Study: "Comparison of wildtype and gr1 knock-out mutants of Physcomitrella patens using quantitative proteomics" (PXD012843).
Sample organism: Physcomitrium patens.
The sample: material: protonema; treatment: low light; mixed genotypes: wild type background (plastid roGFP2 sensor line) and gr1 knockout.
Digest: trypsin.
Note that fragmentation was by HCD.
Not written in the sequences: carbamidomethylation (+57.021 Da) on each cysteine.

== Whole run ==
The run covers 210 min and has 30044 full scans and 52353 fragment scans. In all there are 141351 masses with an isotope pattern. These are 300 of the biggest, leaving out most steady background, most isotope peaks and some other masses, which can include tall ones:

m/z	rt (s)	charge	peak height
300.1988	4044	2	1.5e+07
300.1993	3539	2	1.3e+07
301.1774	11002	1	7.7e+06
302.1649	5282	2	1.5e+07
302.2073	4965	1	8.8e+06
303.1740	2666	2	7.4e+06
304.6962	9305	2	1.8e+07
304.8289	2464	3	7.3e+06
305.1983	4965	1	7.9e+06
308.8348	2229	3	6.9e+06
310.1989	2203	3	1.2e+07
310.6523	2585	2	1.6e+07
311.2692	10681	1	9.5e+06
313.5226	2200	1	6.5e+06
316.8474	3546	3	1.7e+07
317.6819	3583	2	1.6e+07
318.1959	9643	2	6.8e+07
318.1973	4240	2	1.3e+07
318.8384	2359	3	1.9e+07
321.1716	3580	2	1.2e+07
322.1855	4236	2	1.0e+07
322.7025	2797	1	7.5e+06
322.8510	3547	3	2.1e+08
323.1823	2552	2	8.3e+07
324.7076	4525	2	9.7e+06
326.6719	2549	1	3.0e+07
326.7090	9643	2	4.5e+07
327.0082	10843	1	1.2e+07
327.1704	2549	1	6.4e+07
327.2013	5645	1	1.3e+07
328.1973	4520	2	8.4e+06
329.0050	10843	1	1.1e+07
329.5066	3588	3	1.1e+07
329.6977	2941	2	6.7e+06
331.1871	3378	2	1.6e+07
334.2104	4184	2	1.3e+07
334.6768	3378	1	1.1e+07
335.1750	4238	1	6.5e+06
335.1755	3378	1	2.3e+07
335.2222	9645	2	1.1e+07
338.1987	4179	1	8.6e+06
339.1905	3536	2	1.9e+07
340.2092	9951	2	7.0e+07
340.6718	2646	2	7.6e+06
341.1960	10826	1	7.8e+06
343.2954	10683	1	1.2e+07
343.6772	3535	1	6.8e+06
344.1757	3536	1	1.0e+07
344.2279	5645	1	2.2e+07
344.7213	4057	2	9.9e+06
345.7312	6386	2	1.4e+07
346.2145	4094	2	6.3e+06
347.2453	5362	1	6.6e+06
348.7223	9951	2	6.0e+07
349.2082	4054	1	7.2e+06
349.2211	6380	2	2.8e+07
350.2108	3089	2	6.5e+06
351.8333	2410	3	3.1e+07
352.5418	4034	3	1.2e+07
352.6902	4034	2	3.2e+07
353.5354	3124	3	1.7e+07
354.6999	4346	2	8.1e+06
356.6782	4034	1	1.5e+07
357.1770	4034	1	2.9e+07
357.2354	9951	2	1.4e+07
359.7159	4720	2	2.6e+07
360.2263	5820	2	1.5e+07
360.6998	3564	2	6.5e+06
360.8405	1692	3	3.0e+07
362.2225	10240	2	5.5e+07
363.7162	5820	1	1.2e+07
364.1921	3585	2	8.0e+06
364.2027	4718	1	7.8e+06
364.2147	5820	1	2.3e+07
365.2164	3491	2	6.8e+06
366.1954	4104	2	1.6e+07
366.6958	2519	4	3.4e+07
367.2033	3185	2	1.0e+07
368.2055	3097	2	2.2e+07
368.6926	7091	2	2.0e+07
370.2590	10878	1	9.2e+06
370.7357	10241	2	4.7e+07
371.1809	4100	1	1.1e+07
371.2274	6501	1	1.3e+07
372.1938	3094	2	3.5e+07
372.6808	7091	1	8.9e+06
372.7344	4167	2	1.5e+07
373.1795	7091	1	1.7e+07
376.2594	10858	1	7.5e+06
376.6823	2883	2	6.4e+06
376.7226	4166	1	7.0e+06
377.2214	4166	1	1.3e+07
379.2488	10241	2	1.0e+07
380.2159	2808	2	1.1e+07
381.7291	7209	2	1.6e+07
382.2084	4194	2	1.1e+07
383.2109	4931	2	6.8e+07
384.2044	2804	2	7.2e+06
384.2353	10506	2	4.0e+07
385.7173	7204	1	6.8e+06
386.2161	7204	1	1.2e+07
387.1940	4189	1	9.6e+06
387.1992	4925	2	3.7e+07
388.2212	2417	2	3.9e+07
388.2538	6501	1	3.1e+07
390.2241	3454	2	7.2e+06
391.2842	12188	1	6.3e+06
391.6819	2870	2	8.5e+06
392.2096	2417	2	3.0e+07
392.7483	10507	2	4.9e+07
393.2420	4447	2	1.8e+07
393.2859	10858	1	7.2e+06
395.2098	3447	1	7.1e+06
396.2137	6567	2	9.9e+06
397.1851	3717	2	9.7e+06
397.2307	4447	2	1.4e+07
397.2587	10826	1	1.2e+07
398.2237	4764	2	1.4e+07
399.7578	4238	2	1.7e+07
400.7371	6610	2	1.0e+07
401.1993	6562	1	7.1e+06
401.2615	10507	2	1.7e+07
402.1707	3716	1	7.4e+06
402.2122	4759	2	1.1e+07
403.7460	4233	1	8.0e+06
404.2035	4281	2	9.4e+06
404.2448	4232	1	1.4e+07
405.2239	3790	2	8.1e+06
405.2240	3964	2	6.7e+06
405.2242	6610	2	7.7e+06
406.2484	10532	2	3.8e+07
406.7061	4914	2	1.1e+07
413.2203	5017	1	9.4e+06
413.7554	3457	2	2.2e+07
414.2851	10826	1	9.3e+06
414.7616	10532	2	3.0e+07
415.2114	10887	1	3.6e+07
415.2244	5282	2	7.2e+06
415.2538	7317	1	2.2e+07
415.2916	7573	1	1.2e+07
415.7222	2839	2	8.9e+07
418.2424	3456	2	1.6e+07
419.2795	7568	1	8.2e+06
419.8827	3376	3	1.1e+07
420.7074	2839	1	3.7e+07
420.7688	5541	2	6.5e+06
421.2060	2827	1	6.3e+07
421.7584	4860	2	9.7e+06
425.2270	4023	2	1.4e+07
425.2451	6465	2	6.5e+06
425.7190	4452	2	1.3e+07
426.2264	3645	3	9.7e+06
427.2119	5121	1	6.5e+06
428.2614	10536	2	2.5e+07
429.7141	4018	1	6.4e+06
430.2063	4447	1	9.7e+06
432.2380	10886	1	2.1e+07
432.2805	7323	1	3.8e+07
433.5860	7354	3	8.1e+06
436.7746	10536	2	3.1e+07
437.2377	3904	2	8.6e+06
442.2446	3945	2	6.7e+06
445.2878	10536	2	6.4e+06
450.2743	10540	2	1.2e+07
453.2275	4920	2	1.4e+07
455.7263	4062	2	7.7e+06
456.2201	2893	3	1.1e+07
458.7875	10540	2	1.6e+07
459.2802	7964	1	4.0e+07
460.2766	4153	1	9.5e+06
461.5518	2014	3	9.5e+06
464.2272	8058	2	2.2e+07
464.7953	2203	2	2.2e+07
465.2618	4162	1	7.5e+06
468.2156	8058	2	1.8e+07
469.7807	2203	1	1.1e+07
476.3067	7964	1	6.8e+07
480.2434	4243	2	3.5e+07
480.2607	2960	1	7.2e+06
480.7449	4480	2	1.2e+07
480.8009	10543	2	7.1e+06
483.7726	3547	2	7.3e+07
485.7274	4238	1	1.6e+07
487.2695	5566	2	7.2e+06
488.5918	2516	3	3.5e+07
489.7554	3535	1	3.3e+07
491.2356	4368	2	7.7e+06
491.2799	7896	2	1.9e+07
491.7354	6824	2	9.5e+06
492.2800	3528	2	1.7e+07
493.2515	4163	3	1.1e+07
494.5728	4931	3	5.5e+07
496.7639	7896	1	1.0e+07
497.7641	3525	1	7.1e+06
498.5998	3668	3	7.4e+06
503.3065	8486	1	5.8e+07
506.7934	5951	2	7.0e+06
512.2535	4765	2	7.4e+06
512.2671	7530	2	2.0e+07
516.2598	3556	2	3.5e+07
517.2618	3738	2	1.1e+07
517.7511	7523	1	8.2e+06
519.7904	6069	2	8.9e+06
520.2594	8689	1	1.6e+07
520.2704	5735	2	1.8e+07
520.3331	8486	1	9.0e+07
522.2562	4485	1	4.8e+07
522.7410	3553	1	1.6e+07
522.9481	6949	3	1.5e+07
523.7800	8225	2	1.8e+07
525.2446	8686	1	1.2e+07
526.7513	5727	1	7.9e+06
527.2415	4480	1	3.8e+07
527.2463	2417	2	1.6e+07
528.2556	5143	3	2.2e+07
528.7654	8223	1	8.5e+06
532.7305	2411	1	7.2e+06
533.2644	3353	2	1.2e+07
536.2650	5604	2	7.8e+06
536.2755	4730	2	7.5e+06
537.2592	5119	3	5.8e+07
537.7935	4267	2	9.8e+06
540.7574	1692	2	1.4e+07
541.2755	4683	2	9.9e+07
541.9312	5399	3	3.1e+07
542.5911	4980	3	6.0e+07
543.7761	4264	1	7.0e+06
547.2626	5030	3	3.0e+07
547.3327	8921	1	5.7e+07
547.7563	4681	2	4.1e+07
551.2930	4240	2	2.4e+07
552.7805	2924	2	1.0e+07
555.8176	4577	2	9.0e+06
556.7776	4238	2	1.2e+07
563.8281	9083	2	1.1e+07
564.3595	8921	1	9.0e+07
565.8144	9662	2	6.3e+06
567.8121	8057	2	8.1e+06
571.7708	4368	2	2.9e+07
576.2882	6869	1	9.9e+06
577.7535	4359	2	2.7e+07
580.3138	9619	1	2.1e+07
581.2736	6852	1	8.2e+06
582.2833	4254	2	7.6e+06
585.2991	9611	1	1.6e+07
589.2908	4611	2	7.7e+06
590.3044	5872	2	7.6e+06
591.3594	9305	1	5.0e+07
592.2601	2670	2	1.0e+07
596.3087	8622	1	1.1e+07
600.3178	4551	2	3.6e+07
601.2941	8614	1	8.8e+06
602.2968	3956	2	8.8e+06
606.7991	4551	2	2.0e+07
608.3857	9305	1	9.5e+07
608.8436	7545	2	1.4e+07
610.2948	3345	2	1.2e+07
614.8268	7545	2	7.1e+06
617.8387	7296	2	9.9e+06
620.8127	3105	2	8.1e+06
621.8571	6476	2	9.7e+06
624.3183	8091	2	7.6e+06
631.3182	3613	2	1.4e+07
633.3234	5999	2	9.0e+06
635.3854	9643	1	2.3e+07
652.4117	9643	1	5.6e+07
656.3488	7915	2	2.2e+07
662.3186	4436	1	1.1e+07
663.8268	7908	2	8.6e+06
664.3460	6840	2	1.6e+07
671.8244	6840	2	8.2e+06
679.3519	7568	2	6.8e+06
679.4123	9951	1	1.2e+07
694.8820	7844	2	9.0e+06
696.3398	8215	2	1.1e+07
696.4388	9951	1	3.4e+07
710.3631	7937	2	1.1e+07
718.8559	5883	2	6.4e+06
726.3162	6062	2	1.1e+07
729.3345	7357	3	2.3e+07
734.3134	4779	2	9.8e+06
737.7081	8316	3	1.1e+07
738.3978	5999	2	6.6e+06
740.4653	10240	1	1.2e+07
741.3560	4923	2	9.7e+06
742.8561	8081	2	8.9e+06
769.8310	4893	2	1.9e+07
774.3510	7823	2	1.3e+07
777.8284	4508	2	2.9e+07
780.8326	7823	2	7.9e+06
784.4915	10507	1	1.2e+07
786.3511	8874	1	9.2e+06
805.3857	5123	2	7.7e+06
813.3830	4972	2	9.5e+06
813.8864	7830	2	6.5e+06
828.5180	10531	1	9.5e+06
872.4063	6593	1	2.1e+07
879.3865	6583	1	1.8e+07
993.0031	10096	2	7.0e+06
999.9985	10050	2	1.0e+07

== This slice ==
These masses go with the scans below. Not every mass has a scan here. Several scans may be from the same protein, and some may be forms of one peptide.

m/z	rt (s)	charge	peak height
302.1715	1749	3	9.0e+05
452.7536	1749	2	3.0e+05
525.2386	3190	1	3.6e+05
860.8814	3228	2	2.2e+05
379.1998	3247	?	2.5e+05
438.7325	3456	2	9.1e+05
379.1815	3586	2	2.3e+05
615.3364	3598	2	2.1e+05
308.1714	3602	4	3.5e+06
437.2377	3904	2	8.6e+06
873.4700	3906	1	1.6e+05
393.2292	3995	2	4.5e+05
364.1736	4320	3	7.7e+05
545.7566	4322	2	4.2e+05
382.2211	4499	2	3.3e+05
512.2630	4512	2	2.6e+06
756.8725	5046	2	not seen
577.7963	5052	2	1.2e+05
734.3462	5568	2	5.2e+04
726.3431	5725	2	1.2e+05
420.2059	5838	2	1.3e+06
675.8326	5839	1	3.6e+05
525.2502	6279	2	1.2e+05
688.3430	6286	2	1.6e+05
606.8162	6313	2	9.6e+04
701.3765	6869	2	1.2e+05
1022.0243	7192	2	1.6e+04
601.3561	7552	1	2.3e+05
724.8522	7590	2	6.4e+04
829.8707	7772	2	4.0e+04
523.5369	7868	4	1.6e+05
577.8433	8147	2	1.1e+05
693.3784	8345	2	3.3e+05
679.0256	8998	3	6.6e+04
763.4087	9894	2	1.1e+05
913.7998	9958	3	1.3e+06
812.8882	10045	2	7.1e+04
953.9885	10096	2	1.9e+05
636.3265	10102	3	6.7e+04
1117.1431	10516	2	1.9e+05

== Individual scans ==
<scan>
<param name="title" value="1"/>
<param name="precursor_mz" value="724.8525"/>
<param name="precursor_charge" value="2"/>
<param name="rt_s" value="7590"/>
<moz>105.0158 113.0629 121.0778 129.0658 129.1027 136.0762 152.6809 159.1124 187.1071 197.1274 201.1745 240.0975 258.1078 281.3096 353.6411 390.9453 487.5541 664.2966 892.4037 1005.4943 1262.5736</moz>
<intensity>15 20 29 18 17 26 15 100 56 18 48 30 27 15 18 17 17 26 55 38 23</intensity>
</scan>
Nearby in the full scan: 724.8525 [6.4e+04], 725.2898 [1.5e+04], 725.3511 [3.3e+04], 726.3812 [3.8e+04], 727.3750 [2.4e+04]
Peptide candidates:
#1 SVEQIDICEIDK	strong, 90%
Source protein: spermidine synthase (LOC112279130, A9RFU9)
Assignments: 159.1124 [a2], 187.1071 [b2], 892.4037 [y7], 1005.4943 [y8], 240.0975 [int. EQ-H2O], 258.1078 [int. EQ], 664.2966 [y5], 1262.5736 [y10], 129.1027 [y1-H2O]

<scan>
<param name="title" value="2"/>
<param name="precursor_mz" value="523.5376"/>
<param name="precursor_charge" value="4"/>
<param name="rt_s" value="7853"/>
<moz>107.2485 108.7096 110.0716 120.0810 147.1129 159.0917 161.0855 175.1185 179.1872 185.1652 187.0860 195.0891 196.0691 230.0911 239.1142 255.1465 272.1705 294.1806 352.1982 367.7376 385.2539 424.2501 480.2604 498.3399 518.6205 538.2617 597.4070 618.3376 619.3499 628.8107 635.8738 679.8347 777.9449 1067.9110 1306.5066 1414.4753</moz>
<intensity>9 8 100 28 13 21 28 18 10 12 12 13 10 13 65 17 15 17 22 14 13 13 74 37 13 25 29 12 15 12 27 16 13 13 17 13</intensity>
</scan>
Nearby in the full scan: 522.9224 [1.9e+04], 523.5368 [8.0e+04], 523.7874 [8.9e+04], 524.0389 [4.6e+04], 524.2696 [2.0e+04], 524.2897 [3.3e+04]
Peptide candidates:
#1 THLADPWHNTIAHVIIPR	weak, 50%
#2 THLADPWHNTIAHVLIPR	weak, 50%
Leucine and isoleucine cannot be told apart here.
Source protein: Chlorophyll a-b binding protein, chloroplastic (LOC112290678, A0A2K1JLZ3)
Assignments under the best match: 110.0716 [H immonium], 239.1142 [b2], 498.3399 [y4], 597.4070 [y5], 635.8738 [y11^2], 538.2617 [b5], 352.1982 [b3], 159.0917 [W immonium], 175.1185 [y1], 255.1465 [y2-NH3], 272.1705 [y2], 367.7376 [y6^2], 518.6205 [y13^3], 424.2501 [y11^3], 385.2539 [y3], 618.3376 [y16^3]

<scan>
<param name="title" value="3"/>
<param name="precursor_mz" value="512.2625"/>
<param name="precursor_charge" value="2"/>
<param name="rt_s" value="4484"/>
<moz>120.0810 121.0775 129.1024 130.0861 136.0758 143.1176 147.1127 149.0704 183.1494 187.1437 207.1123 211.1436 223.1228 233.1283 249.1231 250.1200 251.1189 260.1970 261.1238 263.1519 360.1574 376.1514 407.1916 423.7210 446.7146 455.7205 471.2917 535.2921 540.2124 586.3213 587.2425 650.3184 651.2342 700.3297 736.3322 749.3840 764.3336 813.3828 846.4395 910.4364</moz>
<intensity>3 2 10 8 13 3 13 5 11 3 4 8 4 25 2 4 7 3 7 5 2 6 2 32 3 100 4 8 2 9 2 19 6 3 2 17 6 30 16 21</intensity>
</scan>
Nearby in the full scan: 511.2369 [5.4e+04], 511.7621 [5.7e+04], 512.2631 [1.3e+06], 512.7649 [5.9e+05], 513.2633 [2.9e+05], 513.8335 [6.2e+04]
Peptide candidates:
#1 IPYDM(ox)QIK	very strong, 99%
Source protein: Cytochrome f (petA, Q6YXL3)
Assignments: 455.7205 [y7^2], 423.7210 [y7-CH4SO^2], 813.3828 [y6], 233.1283 [int. PY-CO], 910.4364 [y7], 650.3184 [y5], 749.3840 [y6-CH4SO], 846.4395 [y7-CH4SO], 136.0758 [Y immonium], 147.1127 [y1], 183.1494 [a2], 129.1024 [y1-H2O], 586.3213 [y5-CH4SO], 130.0861 [y1-NH3], 211.1436 [b2], 535.2921 [y4], 261.1238 [int. PY], 376.1514 [int. PYD], 764.3336 [b6], 471.2917 [y4-CH4SO], 700.3297 [b6-CH4SO], 446.7146 [y7-H2O^2], 260.1970 [y2], 407.1916 [y6^2], 736.3322 [a6]

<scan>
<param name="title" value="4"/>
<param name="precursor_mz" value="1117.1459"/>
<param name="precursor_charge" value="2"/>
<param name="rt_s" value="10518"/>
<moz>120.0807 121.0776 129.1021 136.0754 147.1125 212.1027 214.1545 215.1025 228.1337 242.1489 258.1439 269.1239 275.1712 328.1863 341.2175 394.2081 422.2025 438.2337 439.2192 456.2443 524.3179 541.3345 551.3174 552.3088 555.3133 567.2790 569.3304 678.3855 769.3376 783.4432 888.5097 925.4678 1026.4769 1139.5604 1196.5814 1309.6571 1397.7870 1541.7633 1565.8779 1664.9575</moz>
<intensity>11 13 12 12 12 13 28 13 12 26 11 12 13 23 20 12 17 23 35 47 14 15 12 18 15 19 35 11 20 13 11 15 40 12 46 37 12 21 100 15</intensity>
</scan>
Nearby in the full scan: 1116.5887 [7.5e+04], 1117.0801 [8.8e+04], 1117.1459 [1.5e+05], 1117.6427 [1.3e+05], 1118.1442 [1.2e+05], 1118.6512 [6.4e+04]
Peptide candidates:
#1 QIVDIVPAGPELIISEGELIK	strong, 90%
Source protein: Cytochrome f (petA, Q6YXL3)
Assignments: 1565.8779 [y15], 456.2443 [b4], 569.3304 [b5], 439.2192 [b4-NH3], 214.1545 [a2], 242.1489 [b2], 328.1863 [int. IVD], 438.2337 [b4-H2O], 341.2175 [b3], 552.3088 [b5-NH3], 541.3345 [y5-H2O], 1664.9575 [y16], 215.1025 [int. VD], 783.4432 [y15^2], 1397.7870 [y13], 129.1021 [y1-H2O], 147.1125 [y1], 551.3174 [b5-H2O], 888.5097 [y8]

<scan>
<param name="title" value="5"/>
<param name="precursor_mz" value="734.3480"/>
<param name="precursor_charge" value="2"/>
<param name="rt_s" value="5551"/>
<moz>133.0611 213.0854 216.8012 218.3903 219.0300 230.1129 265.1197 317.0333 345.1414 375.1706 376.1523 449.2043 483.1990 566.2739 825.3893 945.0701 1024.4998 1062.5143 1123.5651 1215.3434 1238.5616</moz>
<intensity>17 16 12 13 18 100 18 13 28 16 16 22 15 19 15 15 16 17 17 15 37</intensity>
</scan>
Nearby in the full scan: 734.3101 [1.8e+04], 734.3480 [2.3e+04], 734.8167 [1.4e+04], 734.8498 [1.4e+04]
Peptide candidates:
#1 KPCNPIDQAVDPN	strong, 85%
Source protein: spermidine synthase (LOC112279130, A9RFU9)
Assignments: 230.1129 [y2], 1238.5616 [b11], 345.1414 [y3], 1123.5651 [b10], 133.0611 [y1], 1024.4998 [b9], 213.0854 [y2-NH3], 825.3893 [b7], 483.1990 [b4-NH3]

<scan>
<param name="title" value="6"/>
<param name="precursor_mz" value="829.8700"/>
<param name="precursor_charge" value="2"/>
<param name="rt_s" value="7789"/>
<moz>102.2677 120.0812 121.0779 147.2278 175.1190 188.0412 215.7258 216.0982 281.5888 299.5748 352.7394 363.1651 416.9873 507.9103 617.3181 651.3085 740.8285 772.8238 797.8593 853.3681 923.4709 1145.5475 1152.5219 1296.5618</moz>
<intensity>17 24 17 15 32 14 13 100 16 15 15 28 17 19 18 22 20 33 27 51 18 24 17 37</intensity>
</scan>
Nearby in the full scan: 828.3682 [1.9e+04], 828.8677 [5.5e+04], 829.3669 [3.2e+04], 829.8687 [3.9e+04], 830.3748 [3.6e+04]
Peptide candidates:
#1 TNFSGADLSDTLM(ox)DR	strong, 90%
Source protein: Thylakoid lumenal protein TL20.3, chloroplastic (LOC112274597, A0A2K1ISF1)
Assignments: 216.0982 [b2], 853.3681 [y7], 1296.5618 [y12], 175.1190 [y1], 363.1651 [b3], 120.0812 [F immonium], 1145.5475 [y11-CH4SO], 651.3085 [y5], 1152.5219 [y10]

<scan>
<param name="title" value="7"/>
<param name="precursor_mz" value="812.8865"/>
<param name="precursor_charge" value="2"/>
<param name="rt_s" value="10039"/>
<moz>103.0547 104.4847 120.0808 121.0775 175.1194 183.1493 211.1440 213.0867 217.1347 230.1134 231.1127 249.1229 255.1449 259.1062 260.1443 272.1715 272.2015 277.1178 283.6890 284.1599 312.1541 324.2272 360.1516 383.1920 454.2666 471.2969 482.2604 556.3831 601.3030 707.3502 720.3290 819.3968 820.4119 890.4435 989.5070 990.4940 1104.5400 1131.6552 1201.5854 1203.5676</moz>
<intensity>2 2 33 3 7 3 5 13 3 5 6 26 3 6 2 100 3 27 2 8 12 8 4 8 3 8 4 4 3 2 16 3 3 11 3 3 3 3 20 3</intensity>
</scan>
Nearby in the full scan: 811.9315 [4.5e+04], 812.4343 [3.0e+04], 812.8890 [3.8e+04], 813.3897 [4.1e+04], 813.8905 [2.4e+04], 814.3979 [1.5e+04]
Peptide candidates:
#1 EFFPDVAVGFEDPR	very strong, 99%
Source protein: spermidine synthase (LOC112279130, A9RFU9)
Assignments: 272.1715 [y2], 120.0808 [F immonium], 277.1178 [b2], 249.1229 [a2], 1201.5854 [y11], 720.3290 [y6], 213.0867 [int. PD], 312.1541 [int. PDV], 890.4435 [y8], 383.1920 [int. PDVA], 175.1194 [y1], 259.1062 [b2-H2O], 482.2604 [int. PDVAV], 989.5070 [y9], 819.3968 [y7], 255.1449 [y2-NH3], 601.3030 [y11^2], 1104.5400 [y10]

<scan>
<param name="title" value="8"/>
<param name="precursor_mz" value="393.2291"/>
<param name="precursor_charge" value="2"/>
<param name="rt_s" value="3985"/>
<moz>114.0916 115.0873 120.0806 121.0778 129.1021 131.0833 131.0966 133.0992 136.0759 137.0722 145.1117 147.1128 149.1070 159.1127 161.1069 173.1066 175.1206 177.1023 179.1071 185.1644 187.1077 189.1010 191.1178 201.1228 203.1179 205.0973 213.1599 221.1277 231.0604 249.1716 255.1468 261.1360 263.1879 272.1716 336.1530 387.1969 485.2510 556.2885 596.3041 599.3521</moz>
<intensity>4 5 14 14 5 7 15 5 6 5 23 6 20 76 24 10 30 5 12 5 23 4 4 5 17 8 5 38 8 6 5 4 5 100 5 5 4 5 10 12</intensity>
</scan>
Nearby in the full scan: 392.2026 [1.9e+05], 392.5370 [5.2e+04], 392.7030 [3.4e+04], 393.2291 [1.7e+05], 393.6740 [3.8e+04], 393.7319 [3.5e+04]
Peptide candidates:
#1 SVVLDPR	strong, 95%
Source protein: Leucine-rich repeat-containing N-terminal plant-type domain-containing protein (LOC112295723, A9T6U7)
Assignments: 272.1716 [y2], 159.1127 [a2], 175.1206 [y1], 187.1077 [b2], 599.3521 [y5], 185.1644 [int. VL-CO], 255.1468 [y2-NH3], 213.1599 [int. VL], 387.1969 [y3]

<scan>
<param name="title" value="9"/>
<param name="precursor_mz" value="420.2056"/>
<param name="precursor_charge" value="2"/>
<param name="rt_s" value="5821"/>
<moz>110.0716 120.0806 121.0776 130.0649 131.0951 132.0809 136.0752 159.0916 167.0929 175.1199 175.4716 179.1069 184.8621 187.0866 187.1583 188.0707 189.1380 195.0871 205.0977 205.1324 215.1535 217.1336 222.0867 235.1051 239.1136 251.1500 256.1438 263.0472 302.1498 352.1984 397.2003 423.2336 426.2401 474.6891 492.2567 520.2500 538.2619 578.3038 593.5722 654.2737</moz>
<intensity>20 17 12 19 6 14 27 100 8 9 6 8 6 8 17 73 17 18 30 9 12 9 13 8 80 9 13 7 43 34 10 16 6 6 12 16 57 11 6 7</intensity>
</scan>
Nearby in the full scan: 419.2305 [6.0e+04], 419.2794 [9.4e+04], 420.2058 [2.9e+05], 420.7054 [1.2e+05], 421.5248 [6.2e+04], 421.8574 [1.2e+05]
Peptide candidates:
#1 THLADPW	very strong, 98%
Source protein: Chlorophyll a-b binding protein, chloroplastic (LOC112290678, A0A2K1JLZ3)
Assignments: 159.0916 [W immonium], 239.1136 [b2], 538.2619 [b5], 302.1498 [y2], 352.1984 [b3], 205.0977 [y1], 110.0716 [H immonium], 520.2500 [b5-H2O], 423.2336 [b4], 251.1500 [int. HL], 187.0866 [y1-H2O]

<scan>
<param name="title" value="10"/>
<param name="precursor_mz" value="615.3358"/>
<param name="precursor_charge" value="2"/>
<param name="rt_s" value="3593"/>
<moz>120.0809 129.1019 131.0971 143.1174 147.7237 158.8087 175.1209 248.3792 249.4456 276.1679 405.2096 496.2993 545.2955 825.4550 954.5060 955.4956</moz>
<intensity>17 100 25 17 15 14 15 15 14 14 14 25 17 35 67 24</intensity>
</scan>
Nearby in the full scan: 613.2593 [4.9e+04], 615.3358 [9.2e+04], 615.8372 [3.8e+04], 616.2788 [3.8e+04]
Peptide candidates:
#1 FKESELIHAR	strong, 90%
Source protein: Chlorophyll a-b binding protein, chloroplastic (LOC112290678, A0A2K1JLZ3)
Assignments: 954.5060 [y8], 825.4550 [y7], 496.2993 [y4], 120.0809 [F immonium], 175.1209 [y1], 405.2096 [b3], 276.1679 [b2]

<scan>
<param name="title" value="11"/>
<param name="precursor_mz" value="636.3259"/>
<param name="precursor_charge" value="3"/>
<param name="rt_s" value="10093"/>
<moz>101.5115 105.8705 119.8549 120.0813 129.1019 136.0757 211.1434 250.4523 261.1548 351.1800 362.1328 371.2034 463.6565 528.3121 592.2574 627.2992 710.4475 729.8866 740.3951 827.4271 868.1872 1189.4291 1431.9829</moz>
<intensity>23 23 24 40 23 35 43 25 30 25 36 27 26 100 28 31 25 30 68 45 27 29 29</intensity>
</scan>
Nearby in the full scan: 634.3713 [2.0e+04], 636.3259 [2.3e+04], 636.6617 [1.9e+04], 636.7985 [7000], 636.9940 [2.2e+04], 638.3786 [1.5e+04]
Peptide candidates:
#1 YSEMVFPILSPDPAVNK	strong, 90%
Source protein: Cytochrome f (petA, Q6YXL3)
Assignments: 528.3121 [y5], 740.3951 [y7], 827.4271 [y8], 211.1434 [int. PI], 120.0813 [F immonium], 362.1328 [b3-H2O], 136.0757 [Y immonium], 261.1548 [y2], 129.1019 [y1-H2O]

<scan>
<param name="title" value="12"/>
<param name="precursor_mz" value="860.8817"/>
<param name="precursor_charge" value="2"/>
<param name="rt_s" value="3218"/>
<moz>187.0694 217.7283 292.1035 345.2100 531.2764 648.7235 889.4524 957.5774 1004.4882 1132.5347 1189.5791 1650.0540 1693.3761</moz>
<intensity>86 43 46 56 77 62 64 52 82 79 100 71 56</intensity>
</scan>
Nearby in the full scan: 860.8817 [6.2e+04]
Peptide candidates:
#1 ESGEEGQDSTAVGETPK	strong, 90%
Source protein: Sec-independent protein translocase protein TATA, chloroplastic (LOC112292936, A0A7I4F607)
Assignments: 1189.5791 [y12], 187.0694 [int. GE], 1004.4882 [y10], 1132.5347 [y11], 531.2764 [y5], 889.4524 [y9], 345.2100 [y3]

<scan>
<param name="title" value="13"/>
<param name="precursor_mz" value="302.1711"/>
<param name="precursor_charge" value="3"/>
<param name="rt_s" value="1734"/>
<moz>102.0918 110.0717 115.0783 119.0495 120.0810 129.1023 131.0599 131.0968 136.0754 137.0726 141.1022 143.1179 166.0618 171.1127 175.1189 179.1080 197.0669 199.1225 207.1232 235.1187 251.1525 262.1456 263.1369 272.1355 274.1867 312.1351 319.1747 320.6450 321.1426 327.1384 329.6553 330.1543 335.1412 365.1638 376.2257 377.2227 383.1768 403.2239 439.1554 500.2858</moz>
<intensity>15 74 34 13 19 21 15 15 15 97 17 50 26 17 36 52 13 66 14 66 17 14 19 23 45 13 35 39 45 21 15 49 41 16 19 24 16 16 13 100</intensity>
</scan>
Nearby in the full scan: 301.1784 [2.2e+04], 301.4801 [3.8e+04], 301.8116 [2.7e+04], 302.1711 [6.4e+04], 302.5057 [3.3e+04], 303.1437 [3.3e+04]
Peptide candidates:
#1 VAPHPEVR	very strong, 99%
Source protein: Peptidase M6-like domain-containing protein (LOC112290453, A0A7I4AJ60)
Assignments: 500.2858 [y4], 110.0717 [H immonium], 143.1179 [a2], 274.1867 [y2], 175.1189 [y1], 319.1747 [y5^2], 171.1127 [b2]

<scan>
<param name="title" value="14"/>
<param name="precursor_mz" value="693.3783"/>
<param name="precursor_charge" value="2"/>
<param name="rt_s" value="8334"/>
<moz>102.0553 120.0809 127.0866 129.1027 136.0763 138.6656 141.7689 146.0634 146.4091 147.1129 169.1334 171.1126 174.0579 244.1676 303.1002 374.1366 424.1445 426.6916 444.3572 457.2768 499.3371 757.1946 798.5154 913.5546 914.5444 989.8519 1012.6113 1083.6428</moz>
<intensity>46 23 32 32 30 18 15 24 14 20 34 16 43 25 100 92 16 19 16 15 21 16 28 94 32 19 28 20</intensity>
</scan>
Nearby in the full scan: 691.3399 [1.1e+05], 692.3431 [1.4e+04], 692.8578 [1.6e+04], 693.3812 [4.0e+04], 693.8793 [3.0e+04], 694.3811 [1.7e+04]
Peptide candidates:
#1 (ac)-MEAVDTVVRPVK	very strong, 99%
Source protein: Uncharacterized protein (LOC112280074, A9TYT4)
Assignments: 303.1002 [b2], 913.5546 [y8], 374.1366 [b3], 102.0553 [E immonium], 174.0579 [b1], 129.1027 [y1-H2O], 1012.6113 [y9], 798.5154 [y7], 146.0634 [a1], 499.3371 [y4], 147.1129 [y1], 1083.6428 [y10], 171.1126 [int. AV], 457.2768 [y8^2]

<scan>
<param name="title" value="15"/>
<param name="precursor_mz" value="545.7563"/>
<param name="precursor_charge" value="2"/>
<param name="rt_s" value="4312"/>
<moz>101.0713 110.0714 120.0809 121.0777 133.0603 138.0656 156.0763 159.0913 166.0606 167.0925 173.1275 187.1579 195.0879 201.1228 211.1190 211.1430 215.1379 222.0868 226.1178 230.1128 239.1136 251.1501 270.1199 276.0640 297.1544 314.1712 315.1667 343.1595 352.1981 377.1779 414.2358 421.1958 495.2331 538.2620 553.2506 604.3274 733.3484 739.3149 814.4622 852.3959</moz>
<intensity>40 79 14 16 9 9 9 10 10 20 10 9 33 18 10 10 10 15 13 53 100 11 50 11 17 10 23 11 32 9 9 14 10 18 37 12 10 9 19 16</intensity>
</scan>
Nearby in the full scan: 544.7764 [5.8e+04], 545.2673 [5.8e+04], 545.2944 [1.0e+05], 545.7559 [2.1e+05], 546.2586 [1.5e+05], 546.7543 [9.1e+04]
Against scan 9, the neutral mass is about 251.10 Da heavier. The peaks in common include that scan's b2, b3 and b5. Moved by the same mass: that scan's y2 to 553.2506 (y4 here).
Peptide candidates:
#1 THLADPWHN	very strong, 99%
Source protein: Chlorophyll a-b binding protein, chloroplastic (LOC112290678, A0A2K1JLZ3)
Assignments: 239.1136 [b2], 110.0714 [H immonium], 270.1199 [y2], 553.2506 [y4], 352.1981 [b3], 538.2620 [b5], 852.3959 [y7], 421.1958 [int. PWH], 251.1501 [int. HL], 159.0913 [W immonium], 211.1190 [a2], 495.2331 [y8^2], 739.3149 [y6], 133.0603 [y1]

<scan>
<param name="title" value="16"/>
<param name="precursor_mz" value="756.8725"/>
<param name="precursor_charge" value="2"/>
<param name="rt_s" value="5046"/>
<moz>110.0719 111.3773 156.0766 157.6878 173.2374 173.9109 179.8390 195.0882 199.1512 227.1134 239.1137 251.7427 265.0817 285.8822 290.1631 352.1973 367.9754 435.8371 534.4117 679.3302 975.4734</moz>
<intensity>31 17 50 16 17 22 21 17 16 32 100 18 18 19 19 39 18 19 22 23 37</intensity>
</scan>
Against scan 15, the neutral mass is about 422.23 Da heavier. Shared peaks include that scan's b2 and b3. Moved by the same mass: scan 15's y4 to 975.4734 (y8 here).
Peptide candidates:
#1 THLADPWHNTIAH	strong, 90%
Source protein: Chlorophyll a-b binding protein, chloroplastic (LOC112290678, A0A2K1JLZ3)
Assignments: 239.1137 [b2], 156.0766 [y1], 352.1973 [b3], 975.4734 [y8], 227.1134 [y2], 110.0719 [H immonium], 679.3302 [b12^2]

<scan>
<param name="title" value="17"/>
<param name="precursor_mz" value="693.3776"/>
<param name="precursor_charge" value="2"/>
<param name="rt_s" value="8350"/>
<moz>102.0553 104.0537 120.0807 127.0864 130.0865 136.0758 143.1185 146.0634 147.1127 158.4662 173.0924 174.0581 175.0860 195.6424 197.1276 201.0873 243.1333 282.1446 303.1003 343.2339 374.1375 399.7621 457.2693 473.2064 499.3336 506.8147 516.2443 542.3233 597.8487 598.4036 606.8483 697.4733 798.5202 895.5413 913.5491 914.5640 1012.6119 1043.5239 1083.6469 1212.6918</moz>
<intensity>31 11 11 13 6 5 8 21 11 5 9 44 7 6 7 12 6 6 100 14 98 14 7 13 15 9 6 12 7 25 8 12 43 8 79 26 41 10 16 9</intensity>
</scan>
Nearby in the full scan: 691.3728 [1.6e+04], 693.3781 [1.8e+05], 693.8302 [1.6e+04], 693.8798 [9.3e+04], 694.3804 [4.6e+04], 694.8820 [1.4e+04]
Same precursor as scan 14 and at about the same time. Shared peaks include that scan's b2, b3, y1, y4, y7, y8, y9 and y10.
Peptide candidates:
#1 (ac)-MEAVDTVVRPVK	very strong, 99%
Source protein: Uncharacterized protein (LOC112280074, A9TYT4)
Assignments: 303.1003 [b2], 374.1375 [b3], 913.5491 [y8], 174.0581 [b1], 798.5202 [y7], 1012.6119 [y9], 102.0553 [E immonium], 598.4036 [y5], 146.0634 [a1], 1083.6469 [y10], 499.3336 [y4], 343.2339 [y3], 399.7621 [y7^2], 473.2064 [b4], 697.4733 [y6], 201.0873 [int. EA], 542.3233 [y10^2], 147.1127 [y1], 104.0537 [M immonium], 1043.5239 [b9], 1212.6918 [y11], 506.8147 [y9^2], 173.0924 [int. EA-CO], 606.8483 [y11^2], 895.5413 [y8-H2O], 597.8487 [y11-H2O^2], 197.1276 [int. PV], 130.0865 [y1-NH3]

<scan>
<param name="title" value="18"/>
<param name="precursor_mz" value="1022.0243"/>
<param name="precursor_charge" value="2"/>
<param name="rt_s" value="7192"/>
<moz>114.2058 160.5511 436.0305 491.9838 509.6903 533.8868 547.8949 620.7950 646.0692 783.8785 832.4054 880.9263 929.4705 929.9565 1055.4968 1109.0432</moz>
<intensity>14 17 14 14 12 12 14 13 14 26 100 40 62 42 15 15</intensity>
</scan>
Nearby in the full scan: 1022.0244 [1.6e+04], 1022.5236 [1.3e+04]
Peptide candidates: not identified

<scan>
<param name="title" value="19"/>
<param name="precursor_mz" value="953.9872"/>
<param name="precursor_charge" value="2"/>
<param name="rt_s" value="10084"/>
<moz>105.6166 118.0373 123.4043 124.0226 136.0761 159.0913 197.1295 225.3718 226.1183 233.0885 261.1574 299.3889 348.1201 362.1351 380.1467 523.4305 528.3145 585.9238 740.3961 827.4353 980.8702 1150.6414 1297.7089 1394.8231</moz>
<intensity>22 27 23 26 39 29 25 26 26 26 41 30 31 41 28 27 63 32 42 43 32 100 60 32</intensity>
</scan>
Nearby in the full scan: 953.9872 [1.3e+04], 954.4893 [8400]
The same neutral mass as scan 11, in a different charge state and at about the same time. Shared peaks include that scan's y2, y5, y7 and y8.
Peptide candidates:
#1 YSEMVFPILSPDPAVNK	strong, 90%
Source protein: Cytochrome f (petA, Q6YXL3)
Assignments: 1150.6414 [y11], 528.3145 [y5], 1297.7089 [y12], 827.4353 [y8], 740.3961 [y7], 362.1351 [b3-H2O], 261.1574 [y2], 136.0761 [Y immonium], 380.1467 [b3], 233.0885 [b2-H2O]

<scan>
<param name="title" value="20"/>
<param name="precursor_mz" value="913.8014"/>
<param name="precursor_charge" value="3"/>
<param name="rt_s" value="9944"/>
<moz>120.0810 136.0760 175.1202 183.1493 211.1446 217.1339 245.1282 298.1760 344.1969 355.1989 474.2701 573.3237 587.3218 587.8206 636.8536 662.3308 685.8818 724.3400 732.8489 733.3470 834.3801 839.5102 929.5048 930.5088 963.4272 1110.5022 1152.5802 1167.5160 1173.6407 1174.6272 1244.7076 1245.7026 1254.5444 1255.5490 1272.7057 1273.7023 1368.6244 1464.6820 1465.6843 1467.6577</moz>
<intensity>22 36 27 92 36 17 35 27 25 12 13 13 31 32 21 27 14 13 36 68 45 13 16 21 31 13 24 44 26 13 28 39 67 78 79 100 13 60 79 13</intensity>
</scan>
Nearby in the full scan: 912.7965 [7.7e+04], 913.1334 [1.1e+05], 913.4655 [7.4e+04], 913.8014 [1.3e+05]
Peptide candidates: unidentified

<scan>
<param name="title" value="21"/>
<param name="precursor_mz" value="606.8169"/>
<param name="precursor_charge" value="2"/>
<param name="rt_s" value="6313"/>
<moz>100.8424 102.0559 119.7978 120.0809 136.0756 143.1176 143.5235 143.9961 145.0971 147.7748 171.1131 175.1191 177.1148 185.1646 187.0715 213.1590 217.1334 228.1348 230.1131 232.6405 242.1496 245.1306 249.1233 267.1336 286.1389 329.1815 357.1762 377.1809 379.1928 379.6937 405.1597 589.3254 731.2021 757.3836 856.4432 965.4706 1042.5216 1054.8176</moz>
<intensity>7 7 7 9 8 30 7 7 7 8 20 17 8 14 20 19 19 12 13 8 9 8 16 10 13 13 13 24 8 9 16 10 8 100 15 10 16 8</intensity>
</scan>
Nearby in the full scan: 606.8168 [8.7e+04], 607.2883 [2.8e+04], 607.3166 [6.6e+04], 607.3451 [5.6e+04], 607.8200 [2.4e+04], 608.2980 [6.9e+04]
Peptide candidates:
#1 GLGEVPENLER	very strong, 99%
Source protein: Chlorophyll a-b binding protein, chloroplastic (LOC112290678, A0A2K1JLZ3)
Assignments: 757.3836 [y6], 143.1176 [a2], 187.0715 [int. GE], 171.1131 [b2], 175.1191 [y1], 1042.5216 [y9], 856.4432 [y7], 329.1815 [a4], 357.1762 [b4], 286.1389 [int. GEV], 228.1348 [b3], 379.1928 [y6^2], 102.0559 [E immonium]

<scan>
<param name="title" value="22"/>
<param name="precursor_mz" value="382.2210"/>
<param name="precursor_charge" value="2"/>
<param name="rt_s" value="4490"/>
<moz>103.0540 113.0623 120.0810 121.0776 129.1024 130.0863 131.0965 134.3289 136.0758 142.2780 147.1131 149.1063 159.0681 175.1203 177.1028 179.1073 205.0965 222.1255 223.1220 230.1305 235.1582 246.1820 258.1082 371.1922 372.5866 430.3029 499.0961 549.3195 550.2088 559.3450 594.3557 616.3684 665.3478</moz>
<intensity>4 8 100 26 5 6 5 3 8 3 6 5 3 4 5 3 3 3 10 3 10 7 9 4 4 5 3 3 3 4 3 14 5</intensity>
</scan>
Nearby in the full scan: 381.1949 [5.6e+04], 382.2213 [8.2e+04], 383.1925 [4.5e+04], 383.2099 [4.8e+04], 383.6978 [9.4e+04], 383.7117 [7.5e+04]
Peptide candidates:
#1 FGEAIVK	very strong, 99%
Source protein: fumarate hydratase (LOC112276185, A9S5C6)
Assignments: 120.0810 [F immonium], 616.3684 [y6], 258.1082 [int. GEA], 246.1820 [y2], 147.1131 [y1], 130.0863 [y1-NH3], 430.3029 [y4], 129.1024 [y1-H2O], 177.1028 [a2], 371.1922 [int. GEAI], 559.3450 [y5], 205.0965 [b2]

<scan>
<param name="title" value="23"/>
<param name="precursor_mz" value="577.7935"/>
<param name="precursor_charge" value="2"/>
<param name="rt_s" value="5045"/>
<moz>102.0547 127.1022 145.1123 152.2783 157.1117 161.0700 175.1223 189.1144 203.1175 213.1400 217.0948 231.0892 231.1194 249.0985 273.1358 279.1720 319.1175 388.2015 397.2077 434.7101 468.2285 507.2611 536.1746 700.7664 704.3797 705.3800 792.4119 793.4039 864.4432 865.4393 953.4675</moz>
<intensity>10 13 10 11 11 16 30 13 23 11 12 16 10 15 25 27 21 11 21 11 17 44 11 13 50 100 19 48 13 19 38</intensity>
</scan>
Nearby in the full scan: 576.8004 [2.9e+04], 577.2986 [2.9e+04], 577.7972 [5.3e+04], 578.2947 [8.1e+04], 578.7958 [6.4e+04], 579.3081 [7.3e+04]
Peptide candidates: not identified

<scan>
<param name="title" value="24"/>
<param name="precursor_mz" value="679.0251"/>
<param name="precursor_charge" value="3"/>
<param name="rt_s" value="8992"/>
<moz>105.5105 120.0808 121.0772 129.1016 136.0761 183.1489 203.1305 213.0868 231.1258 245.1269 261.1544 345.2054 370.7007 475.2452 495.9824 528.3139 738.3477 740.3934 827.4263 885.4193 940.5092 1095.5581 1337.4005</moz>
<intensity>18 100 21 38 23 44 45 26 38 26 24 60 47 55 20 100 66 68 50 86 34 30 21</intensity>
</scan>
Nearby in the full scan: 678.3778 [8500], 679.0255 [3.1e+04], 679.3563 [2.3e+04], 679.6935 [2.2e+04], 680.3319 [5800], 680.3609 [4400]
Against scan 19, the neutral mass is about 128.09 Da heavier. Recurring here: scan 19's y2, y5, y7 and y8.
Peptide candidates:
#1 KYSEMVFPILSPDPAVNK	strong, 90%
Source protein: Cytochrome f (petA, Q6YXL3)
Assignments: 120.0808 [F immonium], 528.3139 [y5], 885.4193 [b7], 740.3934 [y7], 738.3477 [b6], 827.4263 [y8], 370.7007 [y7^2], 129.1016 [y1-H2O], 940.5092 [y9], 1095.5581 [b9], 245.1269 [int. FP], 213.0868 [int. PD], 261.1544 [y2], 136.0761 [Y immonium]

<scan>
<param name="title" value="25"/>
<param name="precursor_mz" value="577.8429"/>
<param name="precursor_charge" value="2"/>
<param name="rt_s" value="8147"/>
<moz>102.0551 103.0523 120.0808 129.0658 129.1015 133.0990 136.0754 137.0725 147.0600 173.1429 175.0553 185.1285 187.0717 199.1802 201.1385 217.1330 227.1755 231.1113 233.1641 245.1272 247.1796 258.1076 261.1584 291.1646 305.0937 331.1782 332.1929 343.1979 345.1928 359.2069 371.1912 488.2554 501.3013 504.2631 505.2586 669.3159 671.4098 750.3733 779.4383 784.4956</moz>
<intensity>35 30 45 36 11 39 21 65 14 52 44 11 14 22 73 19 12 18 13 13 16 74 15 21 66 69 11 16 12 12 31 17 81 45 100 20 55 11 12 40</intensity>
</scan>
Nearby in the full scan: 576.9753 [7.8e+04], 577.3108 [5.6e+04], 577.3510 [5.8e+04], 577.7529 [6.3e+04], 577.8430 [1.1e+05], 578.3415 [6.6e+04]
Peptide candidates:
#1 AGEIIGIPIGSK	strong, 95%
Source protein: fumarate hydratase (LOC112276185, A9S5C6)
Assignments: 501.3013 [y5], 258.1076 [b3], 671.4098 [y7], 784.4956 [y8], 129.0658 [b2], 102.0551 [E immonium], 371.1912 [b4], 291.1646 [y3], 343.1979 [a4], 129.1015 [y1-H2O]

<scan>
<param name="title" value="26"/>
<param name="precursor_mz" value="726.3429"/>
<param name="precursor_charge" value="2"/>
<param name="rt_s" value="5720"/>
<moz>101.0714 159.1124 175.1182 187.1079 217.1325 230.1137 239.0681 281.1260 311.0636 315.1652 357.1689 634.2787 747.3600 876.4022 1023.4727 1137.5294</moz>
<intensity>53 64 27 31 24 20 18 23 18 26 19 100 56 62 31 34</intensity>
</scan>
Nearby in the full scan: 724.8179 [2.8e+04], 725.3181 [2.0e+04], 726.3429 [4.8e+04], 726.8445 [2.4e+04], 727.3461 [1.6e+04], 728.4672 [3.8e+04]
Peptide candidates:
#1 SVQNFEIGGESER	very strong, 99%
Source protein: fumarate hydratase (LOC112276185, A9S5C6)
Assignments: 634.2787 [y6], 159.1124 [a2], 876.4022 [y8], 747.3600 [y7], 101.0714 [Q immonium], 187.1079 [b2], 1023.4727 [y9], 175.1182 [y1], 315.1652 [b3]

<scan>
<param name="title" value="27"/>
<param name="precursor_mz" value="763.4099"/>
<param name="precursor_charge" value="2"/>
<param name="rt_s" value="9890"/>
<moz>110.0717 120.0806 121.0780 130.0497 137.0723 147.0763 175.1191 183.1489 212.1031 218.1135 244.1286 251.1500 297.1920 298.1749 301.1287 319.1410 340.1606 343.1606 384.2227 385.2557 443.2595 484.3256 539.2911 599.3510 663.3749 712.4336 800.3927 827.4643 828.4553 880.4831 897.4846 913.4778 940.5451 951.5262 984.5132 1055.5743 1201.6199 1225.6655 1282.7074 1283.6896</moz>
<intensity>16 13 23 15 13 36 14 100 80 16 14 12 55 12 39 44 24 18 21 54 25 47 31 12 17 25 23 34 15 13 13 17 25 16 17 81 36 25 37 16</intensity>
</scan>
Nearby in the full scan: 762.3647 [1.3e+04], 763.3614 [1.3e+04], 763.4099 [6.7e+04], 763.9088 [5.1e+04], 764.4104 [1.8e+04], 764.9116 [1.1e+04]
Peptide candidates:
#1 SGVGGIDLDLDVPIR	strong, 90%
Source protein: Leucine-rich repeat-containing N-terminal plant-type domain-containing protein (LOC112295723, A9T6U7)
Assignments: 1055.5743 [y9], 385.2557 [y3], 484.3256 [y4], 1282.7074 [y12], 827.4643 [y7], 1225.6655 [y11], 940.5451 [y8], 712.4336 [y6], 340.1606 [b5-H2O], 343.1606 [int. GGID], 244.1286 [b3], 175.1191 [y1], 599.3510 [y5]

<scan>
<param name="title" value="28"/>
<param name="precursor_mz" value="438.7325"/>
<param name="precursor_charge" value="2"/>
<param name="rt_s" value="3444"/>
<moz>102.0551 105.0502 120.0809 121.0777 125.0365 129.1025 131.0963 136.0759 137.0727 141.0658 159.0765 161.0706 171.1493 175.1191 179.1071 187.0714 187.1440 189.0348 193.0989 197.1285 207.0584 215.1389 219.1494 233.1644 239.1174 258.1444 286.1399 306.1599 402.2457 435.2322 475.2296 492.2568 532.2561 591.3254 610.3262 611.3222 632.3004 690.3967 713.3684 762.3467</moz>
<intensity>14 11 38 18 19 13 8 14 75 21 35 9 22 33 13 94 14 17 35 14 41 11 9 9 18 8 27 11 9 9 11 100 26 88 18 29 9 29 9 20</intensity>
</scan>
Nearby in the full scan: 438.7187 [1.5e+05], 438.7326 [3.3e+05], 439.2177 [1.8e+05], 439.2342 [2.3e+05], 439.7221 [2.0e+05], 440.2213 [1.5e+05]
Peptide candidates:
#1 GEVVGPYR	very strong, 99%
Source protein: Peptidase M6-like domain-containing protein (LOC112290453, A0A7I4AJ60)
Assignments: 492.2568 [y4], 187.0714 [b2], 591.3254 [y5], 159.0765 [a2], 175.1191 [y1], 690.3967 [y6], 286.1399 [b3], 102.0551 [E immonium], 136.0759 [Y immonium], 475.2296 [y4-NH3], 435.2322 [y3], 258.1444 [a3]

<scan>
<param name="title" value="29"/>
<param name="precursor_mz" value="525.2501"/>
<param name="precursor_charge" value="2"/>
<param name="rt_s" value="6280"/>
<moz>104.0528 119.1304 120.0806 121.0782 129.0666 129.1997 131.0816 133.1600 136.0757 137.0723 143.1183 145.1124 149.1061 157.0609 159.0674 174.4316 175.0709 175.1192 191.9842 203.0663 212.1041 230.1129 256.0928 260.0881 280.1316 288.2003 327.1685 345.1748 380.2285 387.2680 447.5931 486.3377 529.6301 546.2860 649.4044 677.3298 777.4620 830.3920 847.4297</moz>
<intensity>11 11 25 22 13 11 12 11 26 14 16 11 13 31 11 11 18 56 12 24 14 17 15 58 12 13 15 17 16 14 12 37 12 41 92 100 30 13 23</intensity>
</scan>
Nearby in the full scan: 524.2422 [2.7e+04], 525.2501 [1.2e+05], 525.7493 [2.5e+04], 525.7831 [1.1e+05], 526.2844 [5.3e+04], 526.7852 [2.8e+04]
Peptide candidates:
#1 SDGLMELER	very strong, 99%
Source protein: Peptidase M6-like domain-containing protein (LOC112290453, A0A7I4AJ60)
Assignments: 677.3298 [y5], 260.0881 [b3], 175.1192 [y1], 546.2860 [y4], 203.0663 [b2], 847.4297 [y7], 175.0709 [a2], 104.0528 [M immonium]

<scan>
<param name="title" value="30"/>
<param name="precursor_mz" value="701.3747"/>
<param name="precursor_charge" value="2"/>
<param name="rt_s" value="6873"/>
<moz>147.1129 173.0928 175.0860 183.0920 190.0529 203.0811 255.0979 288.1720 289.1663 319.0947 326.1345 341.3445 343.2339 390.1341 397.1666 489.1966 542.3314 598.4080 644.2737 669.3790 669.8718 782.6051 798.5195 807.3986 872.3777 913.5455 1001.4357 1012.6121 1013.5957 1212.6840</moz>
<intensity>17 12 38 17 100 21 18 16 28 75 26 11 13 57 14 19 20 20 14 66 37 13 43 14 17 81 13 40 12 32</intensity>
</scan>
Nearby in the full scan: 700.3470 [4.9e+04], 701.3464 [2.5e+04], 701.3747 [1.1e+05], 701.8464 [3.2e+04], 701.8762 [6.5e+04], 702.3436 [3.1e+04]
Compared with scan 14, the neutral mass is about 15.99 Da heavier. The peaks in common include that scan's y1, y7, y8 and y9. Shifted by that mass: scan 14's b1 to 190.0529, b2 to 319.0947, b3 to 390.1341.
Peptide candidates:
#1 (ac)-M(ox)EAVDTVVRPVK	very strong, 99%
Source protein: Uncharacterized protein (LOC112280074, A9TYT4)
Assignments: 190.0529 [b1], 913.5455 [y8], 319.0947 [b2], 669.3790 [precursor-CH4SO^2], 390.1341 [b3], 798.5195 [y7], 1012.6121 [y9], 1212.6840 [y11], 326.1345 [b3-CH4SO], 542.3314 [y10^2], 598.4080 [y5], 489.1966 [b4], 255.0979 [b2-CH4SO], 147.1129 [y1], 343.2339 [y3]

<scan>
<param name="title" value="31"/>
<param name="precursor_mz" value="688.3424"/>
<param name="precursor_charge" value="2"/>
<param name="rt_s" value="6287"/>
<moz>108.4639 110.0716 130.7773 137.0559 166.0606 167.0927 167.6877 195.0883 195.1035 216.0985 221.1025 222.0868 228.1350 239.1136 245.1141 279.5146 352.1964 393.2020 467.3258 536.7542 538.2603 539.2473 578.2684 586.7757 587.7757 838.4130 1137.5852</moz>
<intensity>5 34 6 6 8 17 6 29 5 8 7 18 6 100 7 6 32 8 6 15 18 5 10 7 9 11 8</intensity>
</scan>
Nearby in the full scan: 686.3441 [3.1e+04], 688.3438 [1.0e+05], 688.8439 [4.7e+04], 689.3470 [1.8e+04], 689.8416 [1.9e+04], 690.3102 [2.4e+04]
Against scan 16, this peptide measures about 137.06 Da lighter. The peaks in common include that scan's b2 and b3. Shifted by that mass: that scan's y8 to 838.4130 (y7 here).
Peptide candidates:
#1 THLADPWHNTIA	moderate, 80%
Source protein: Chlorophyll a-b binding protein, chloroplastic (LOC112290678, A0A2K1JLZ3), if the peptide is right
Assignments: 239.1136 [b2], 110.0716 [H immonium], 352.1964 [b3], 538.2603 [b5], 536.7542 [b9^2], 838.4130 [y7], 578.2684 [b10-H2O^2], 216.0985 [int. NT], 1137.5852 [y10], 221.1025 [b2-H2O]

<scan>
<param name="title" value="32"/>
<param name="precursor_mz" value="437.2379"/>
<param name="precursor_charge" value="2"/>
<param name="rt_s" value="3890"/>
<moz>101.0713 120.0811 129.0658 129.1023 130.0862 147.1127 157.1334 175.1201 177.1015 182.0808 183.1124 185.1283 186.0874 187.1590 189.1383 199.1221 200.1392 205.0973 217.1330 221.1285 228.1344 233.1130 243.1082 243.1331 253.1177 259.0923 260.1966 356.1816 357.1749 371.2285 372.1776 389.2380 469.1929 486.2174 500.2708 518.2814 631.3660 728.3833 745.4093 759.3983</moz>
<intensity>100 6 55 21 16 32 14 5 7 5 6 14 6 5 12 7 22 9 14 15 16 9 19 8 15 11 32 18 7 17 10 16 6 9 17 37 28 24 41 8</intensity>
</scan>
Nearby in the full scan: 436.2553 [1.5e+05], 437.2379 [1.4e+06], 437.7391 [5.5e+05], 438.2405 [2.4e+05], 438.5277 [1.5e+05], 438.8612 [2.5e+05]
Peptide candidates:
#1 GANLEELK	very strong, 99%
Source protein: Chlorophyll a-b binding protein, chloroplastic (LOC112290678, A0A2K1JLZ3)
Assignments: 101.0713 [a2], 129.0658 [b2], 745.4093 [y6], 518.2814 [y4], 147.1127 [y1], 260.1966 [y2], 631.3660 [y5], 728.3833 [y6-NH3], 200.1392 [int. NL-CO], 129.1023 [y1-H2O], 243.1082 [b3], 500.2708 [y4-H2O], 371.2285 [y3-H2O], 130.0862 [y1-NH3], 389.2380 [y3], 228.1344 [int. NL], 259.0923 [int. EE], 372.1776 [int. LEE], 486.2174 [int. NLEE], 243.1331 [int. LE], 357.1749 [int. NLE], 186.0874 [int. AN]

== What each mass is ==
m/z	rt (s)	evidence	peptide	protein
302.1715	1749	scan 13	VAPHPEVR	Peptidase M6-like domain-containing protein (A0A7I4AJ60)
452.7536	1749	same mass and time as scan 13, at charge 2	VAPHPEVR	Peptidase M6-like domain-containing protein (A0A7I4AJ60)
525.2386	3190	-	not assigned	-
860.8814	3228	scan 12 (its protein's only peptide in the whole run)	ESGEEGQDSTAVGETPK	Sec-independent protein translocase protein TATA, chloroplastic (A0A7I4F607) (rests on one peptide)
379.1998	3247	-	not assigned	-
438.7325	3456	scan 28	GEVVGPYR	Peptidase M6-like domain-containing protein (A0A7I4AJ60)
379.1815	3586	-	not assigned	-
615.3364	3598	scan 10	FKESELIHAR	Chlorophyll a-b binding protein, chloroplastic (A0A2K1JLZ3)
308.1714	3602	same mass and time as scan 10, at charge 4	FKESELIHAR	Chlorophyll a-b binding protein, chloroplastic (A0A2K1JLZ3)
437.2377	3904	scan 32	GANLEELK	Chlorophyll a-b binding protein, chloroplastic (A0A2K1JLZ3)
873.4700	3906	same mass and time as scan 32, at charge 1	GANLEELK	Chlorophyll a-b binding protein, chloroplastic (A0A2K1JLZ3)
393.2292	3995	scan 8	SVVLDPR	Leucine-rich repeat-containing N-terminal plant-type domain-containing protein (A9T6U7)
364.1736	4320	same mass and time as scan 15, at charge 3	THLADPWHN	Chlorophyll a-b binding protein, chloroplastic (A0A2K1JLZ3)
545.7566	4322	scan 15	THLADPWHN	Chlorophyll a-b binding protein, chloroplastic (A0A2K1JLZ3)
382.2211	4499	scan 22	FGEAIVK	fumarate hydratase (A9S5C6)
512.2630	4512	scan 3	IPYDM(ox)QIK	petA
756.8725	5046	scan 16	THLADPWHNTIAH	Chlorophyll a-b binding protein, chloroplastic (A0A2K1JLZ3)
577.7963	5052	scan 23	not assigned	-
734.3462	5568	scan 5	KPCNPIDQAVDPN	spermidine synthase (A9RFU9)
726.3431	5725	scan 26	SVQNFEIGGESER	fumarate hydratase (A9S5C6)
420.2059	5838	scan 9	THLADPW	Chlorophyll a-b binding protein, chloroplastic (A0A2K1JLZ3)
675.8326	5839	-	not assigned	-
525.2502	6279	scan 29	SDGLMELER	Peptidase M6-like domain-containing protein (A0A7I4AJ60)
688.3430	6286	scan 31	THLADPWHNTIA (uncertain)	Chlorophyll a-b binding protein, chloroplastic (A0A2K1JLZ3), if the peptide is right
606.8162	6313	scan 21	GLGEVPENLER	Chlorophyll a-b binding protein, chloroplastic (A0A2K1JLZ3)
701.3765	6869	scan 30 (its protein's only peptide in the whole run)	(ac)-M(ox)EAVDTVVRPVK	Uncharacterized protein (A9TYT4) (rests on one peptide)
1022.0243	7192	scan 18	not assigned	-
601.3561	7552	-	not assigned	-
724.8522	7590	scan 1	SVEQIDICEIDK	spermidine synthase (A9RFU9)
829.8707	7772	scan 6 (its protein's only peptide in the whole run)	TNFSGADLSDTLM(ox)DR	Thylakoid lumenal protein TL20.3, chloroplastic (A0A2K1ISF1) (rests on one peptide)
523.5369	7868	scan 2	THLADPWHNTIAHVIIPR (I or L uncertain)	Chlorophyll a-b binding protein, chloroplastic (A0A2K1JLZ3)
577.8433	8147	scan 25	AGEIIGIPIGSK	fumarate hydratase (A9S5C6)
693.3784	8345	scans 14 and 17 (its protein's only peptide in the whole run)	(ac)-MEAVDTVVRPVK	Uncharacterized protein (A9TYT4) (rests on one peptide)
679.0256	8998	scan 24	KYSEMVFPILSPDPAVNK	petA
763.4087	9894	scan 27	SGVGGIDLDLDVPIR	Leucine-rich repeat-containing N-terminal plant-type domain-containing protein (A9T6U7)
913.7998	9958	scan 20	not assigned	-
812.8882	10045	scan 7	EFFPDVAVGFEDPR	spermidine synthase (A9RFU9)
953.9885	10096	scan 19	YSEMVFPILSPDPAVNK	petA
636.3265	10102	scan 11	YSEMVFPILSPDPAVNK	petA
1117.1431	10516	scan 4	QIVDIVPAGPELIISEGELIK	petA

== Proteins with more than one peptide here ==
- Scans 1, 5 and 7: 3 peptides of spermidine synthase (LOC112279130, A9RFU9). These scans cover residues 142-153, 161-174 and 290-302 of its 341 residues.
- Scans 2, 9, 10, 15, 16, 21 and 32: 7 peptides of Chlorophyll a-b binding protein, chloroplastic (LOC112290678, A0A2K1JLZ3). These scans cover residues 75-95, 183-190 and 225-242 of its 245 residues. Scan 31 may belong here too.
- Scans 3, 4, 11, 19 and 24: 4 peptides of Cytochrome f (petA, Q6YXL3). These scans cover residues 86-93, 157-174 and 236-256 of its 319 residues.
- Scans 8 and 27: 2 peptides of Leucine-rich repeat-containing N-terminal plant-type domain-containing protein (LOC112295723, A9T6U7). These scans cover residues 44-50 and 74-88 of its 309 residues.
- Scans 13, 28 and 29: 3 peptides of Peptidase M6-like domain-containing protein (LOC112290453, A0A7I4AJ60). These scans cover residues 72-79, 198-205 and 447-455 of its 538 residues.
- Scans 22, 25 and 26: 3 peptides of fumarate hydratase (LOC112276185, A9S5C6). These scans cover residues 66-78, 107-113 and 152-163 of its 500 residues.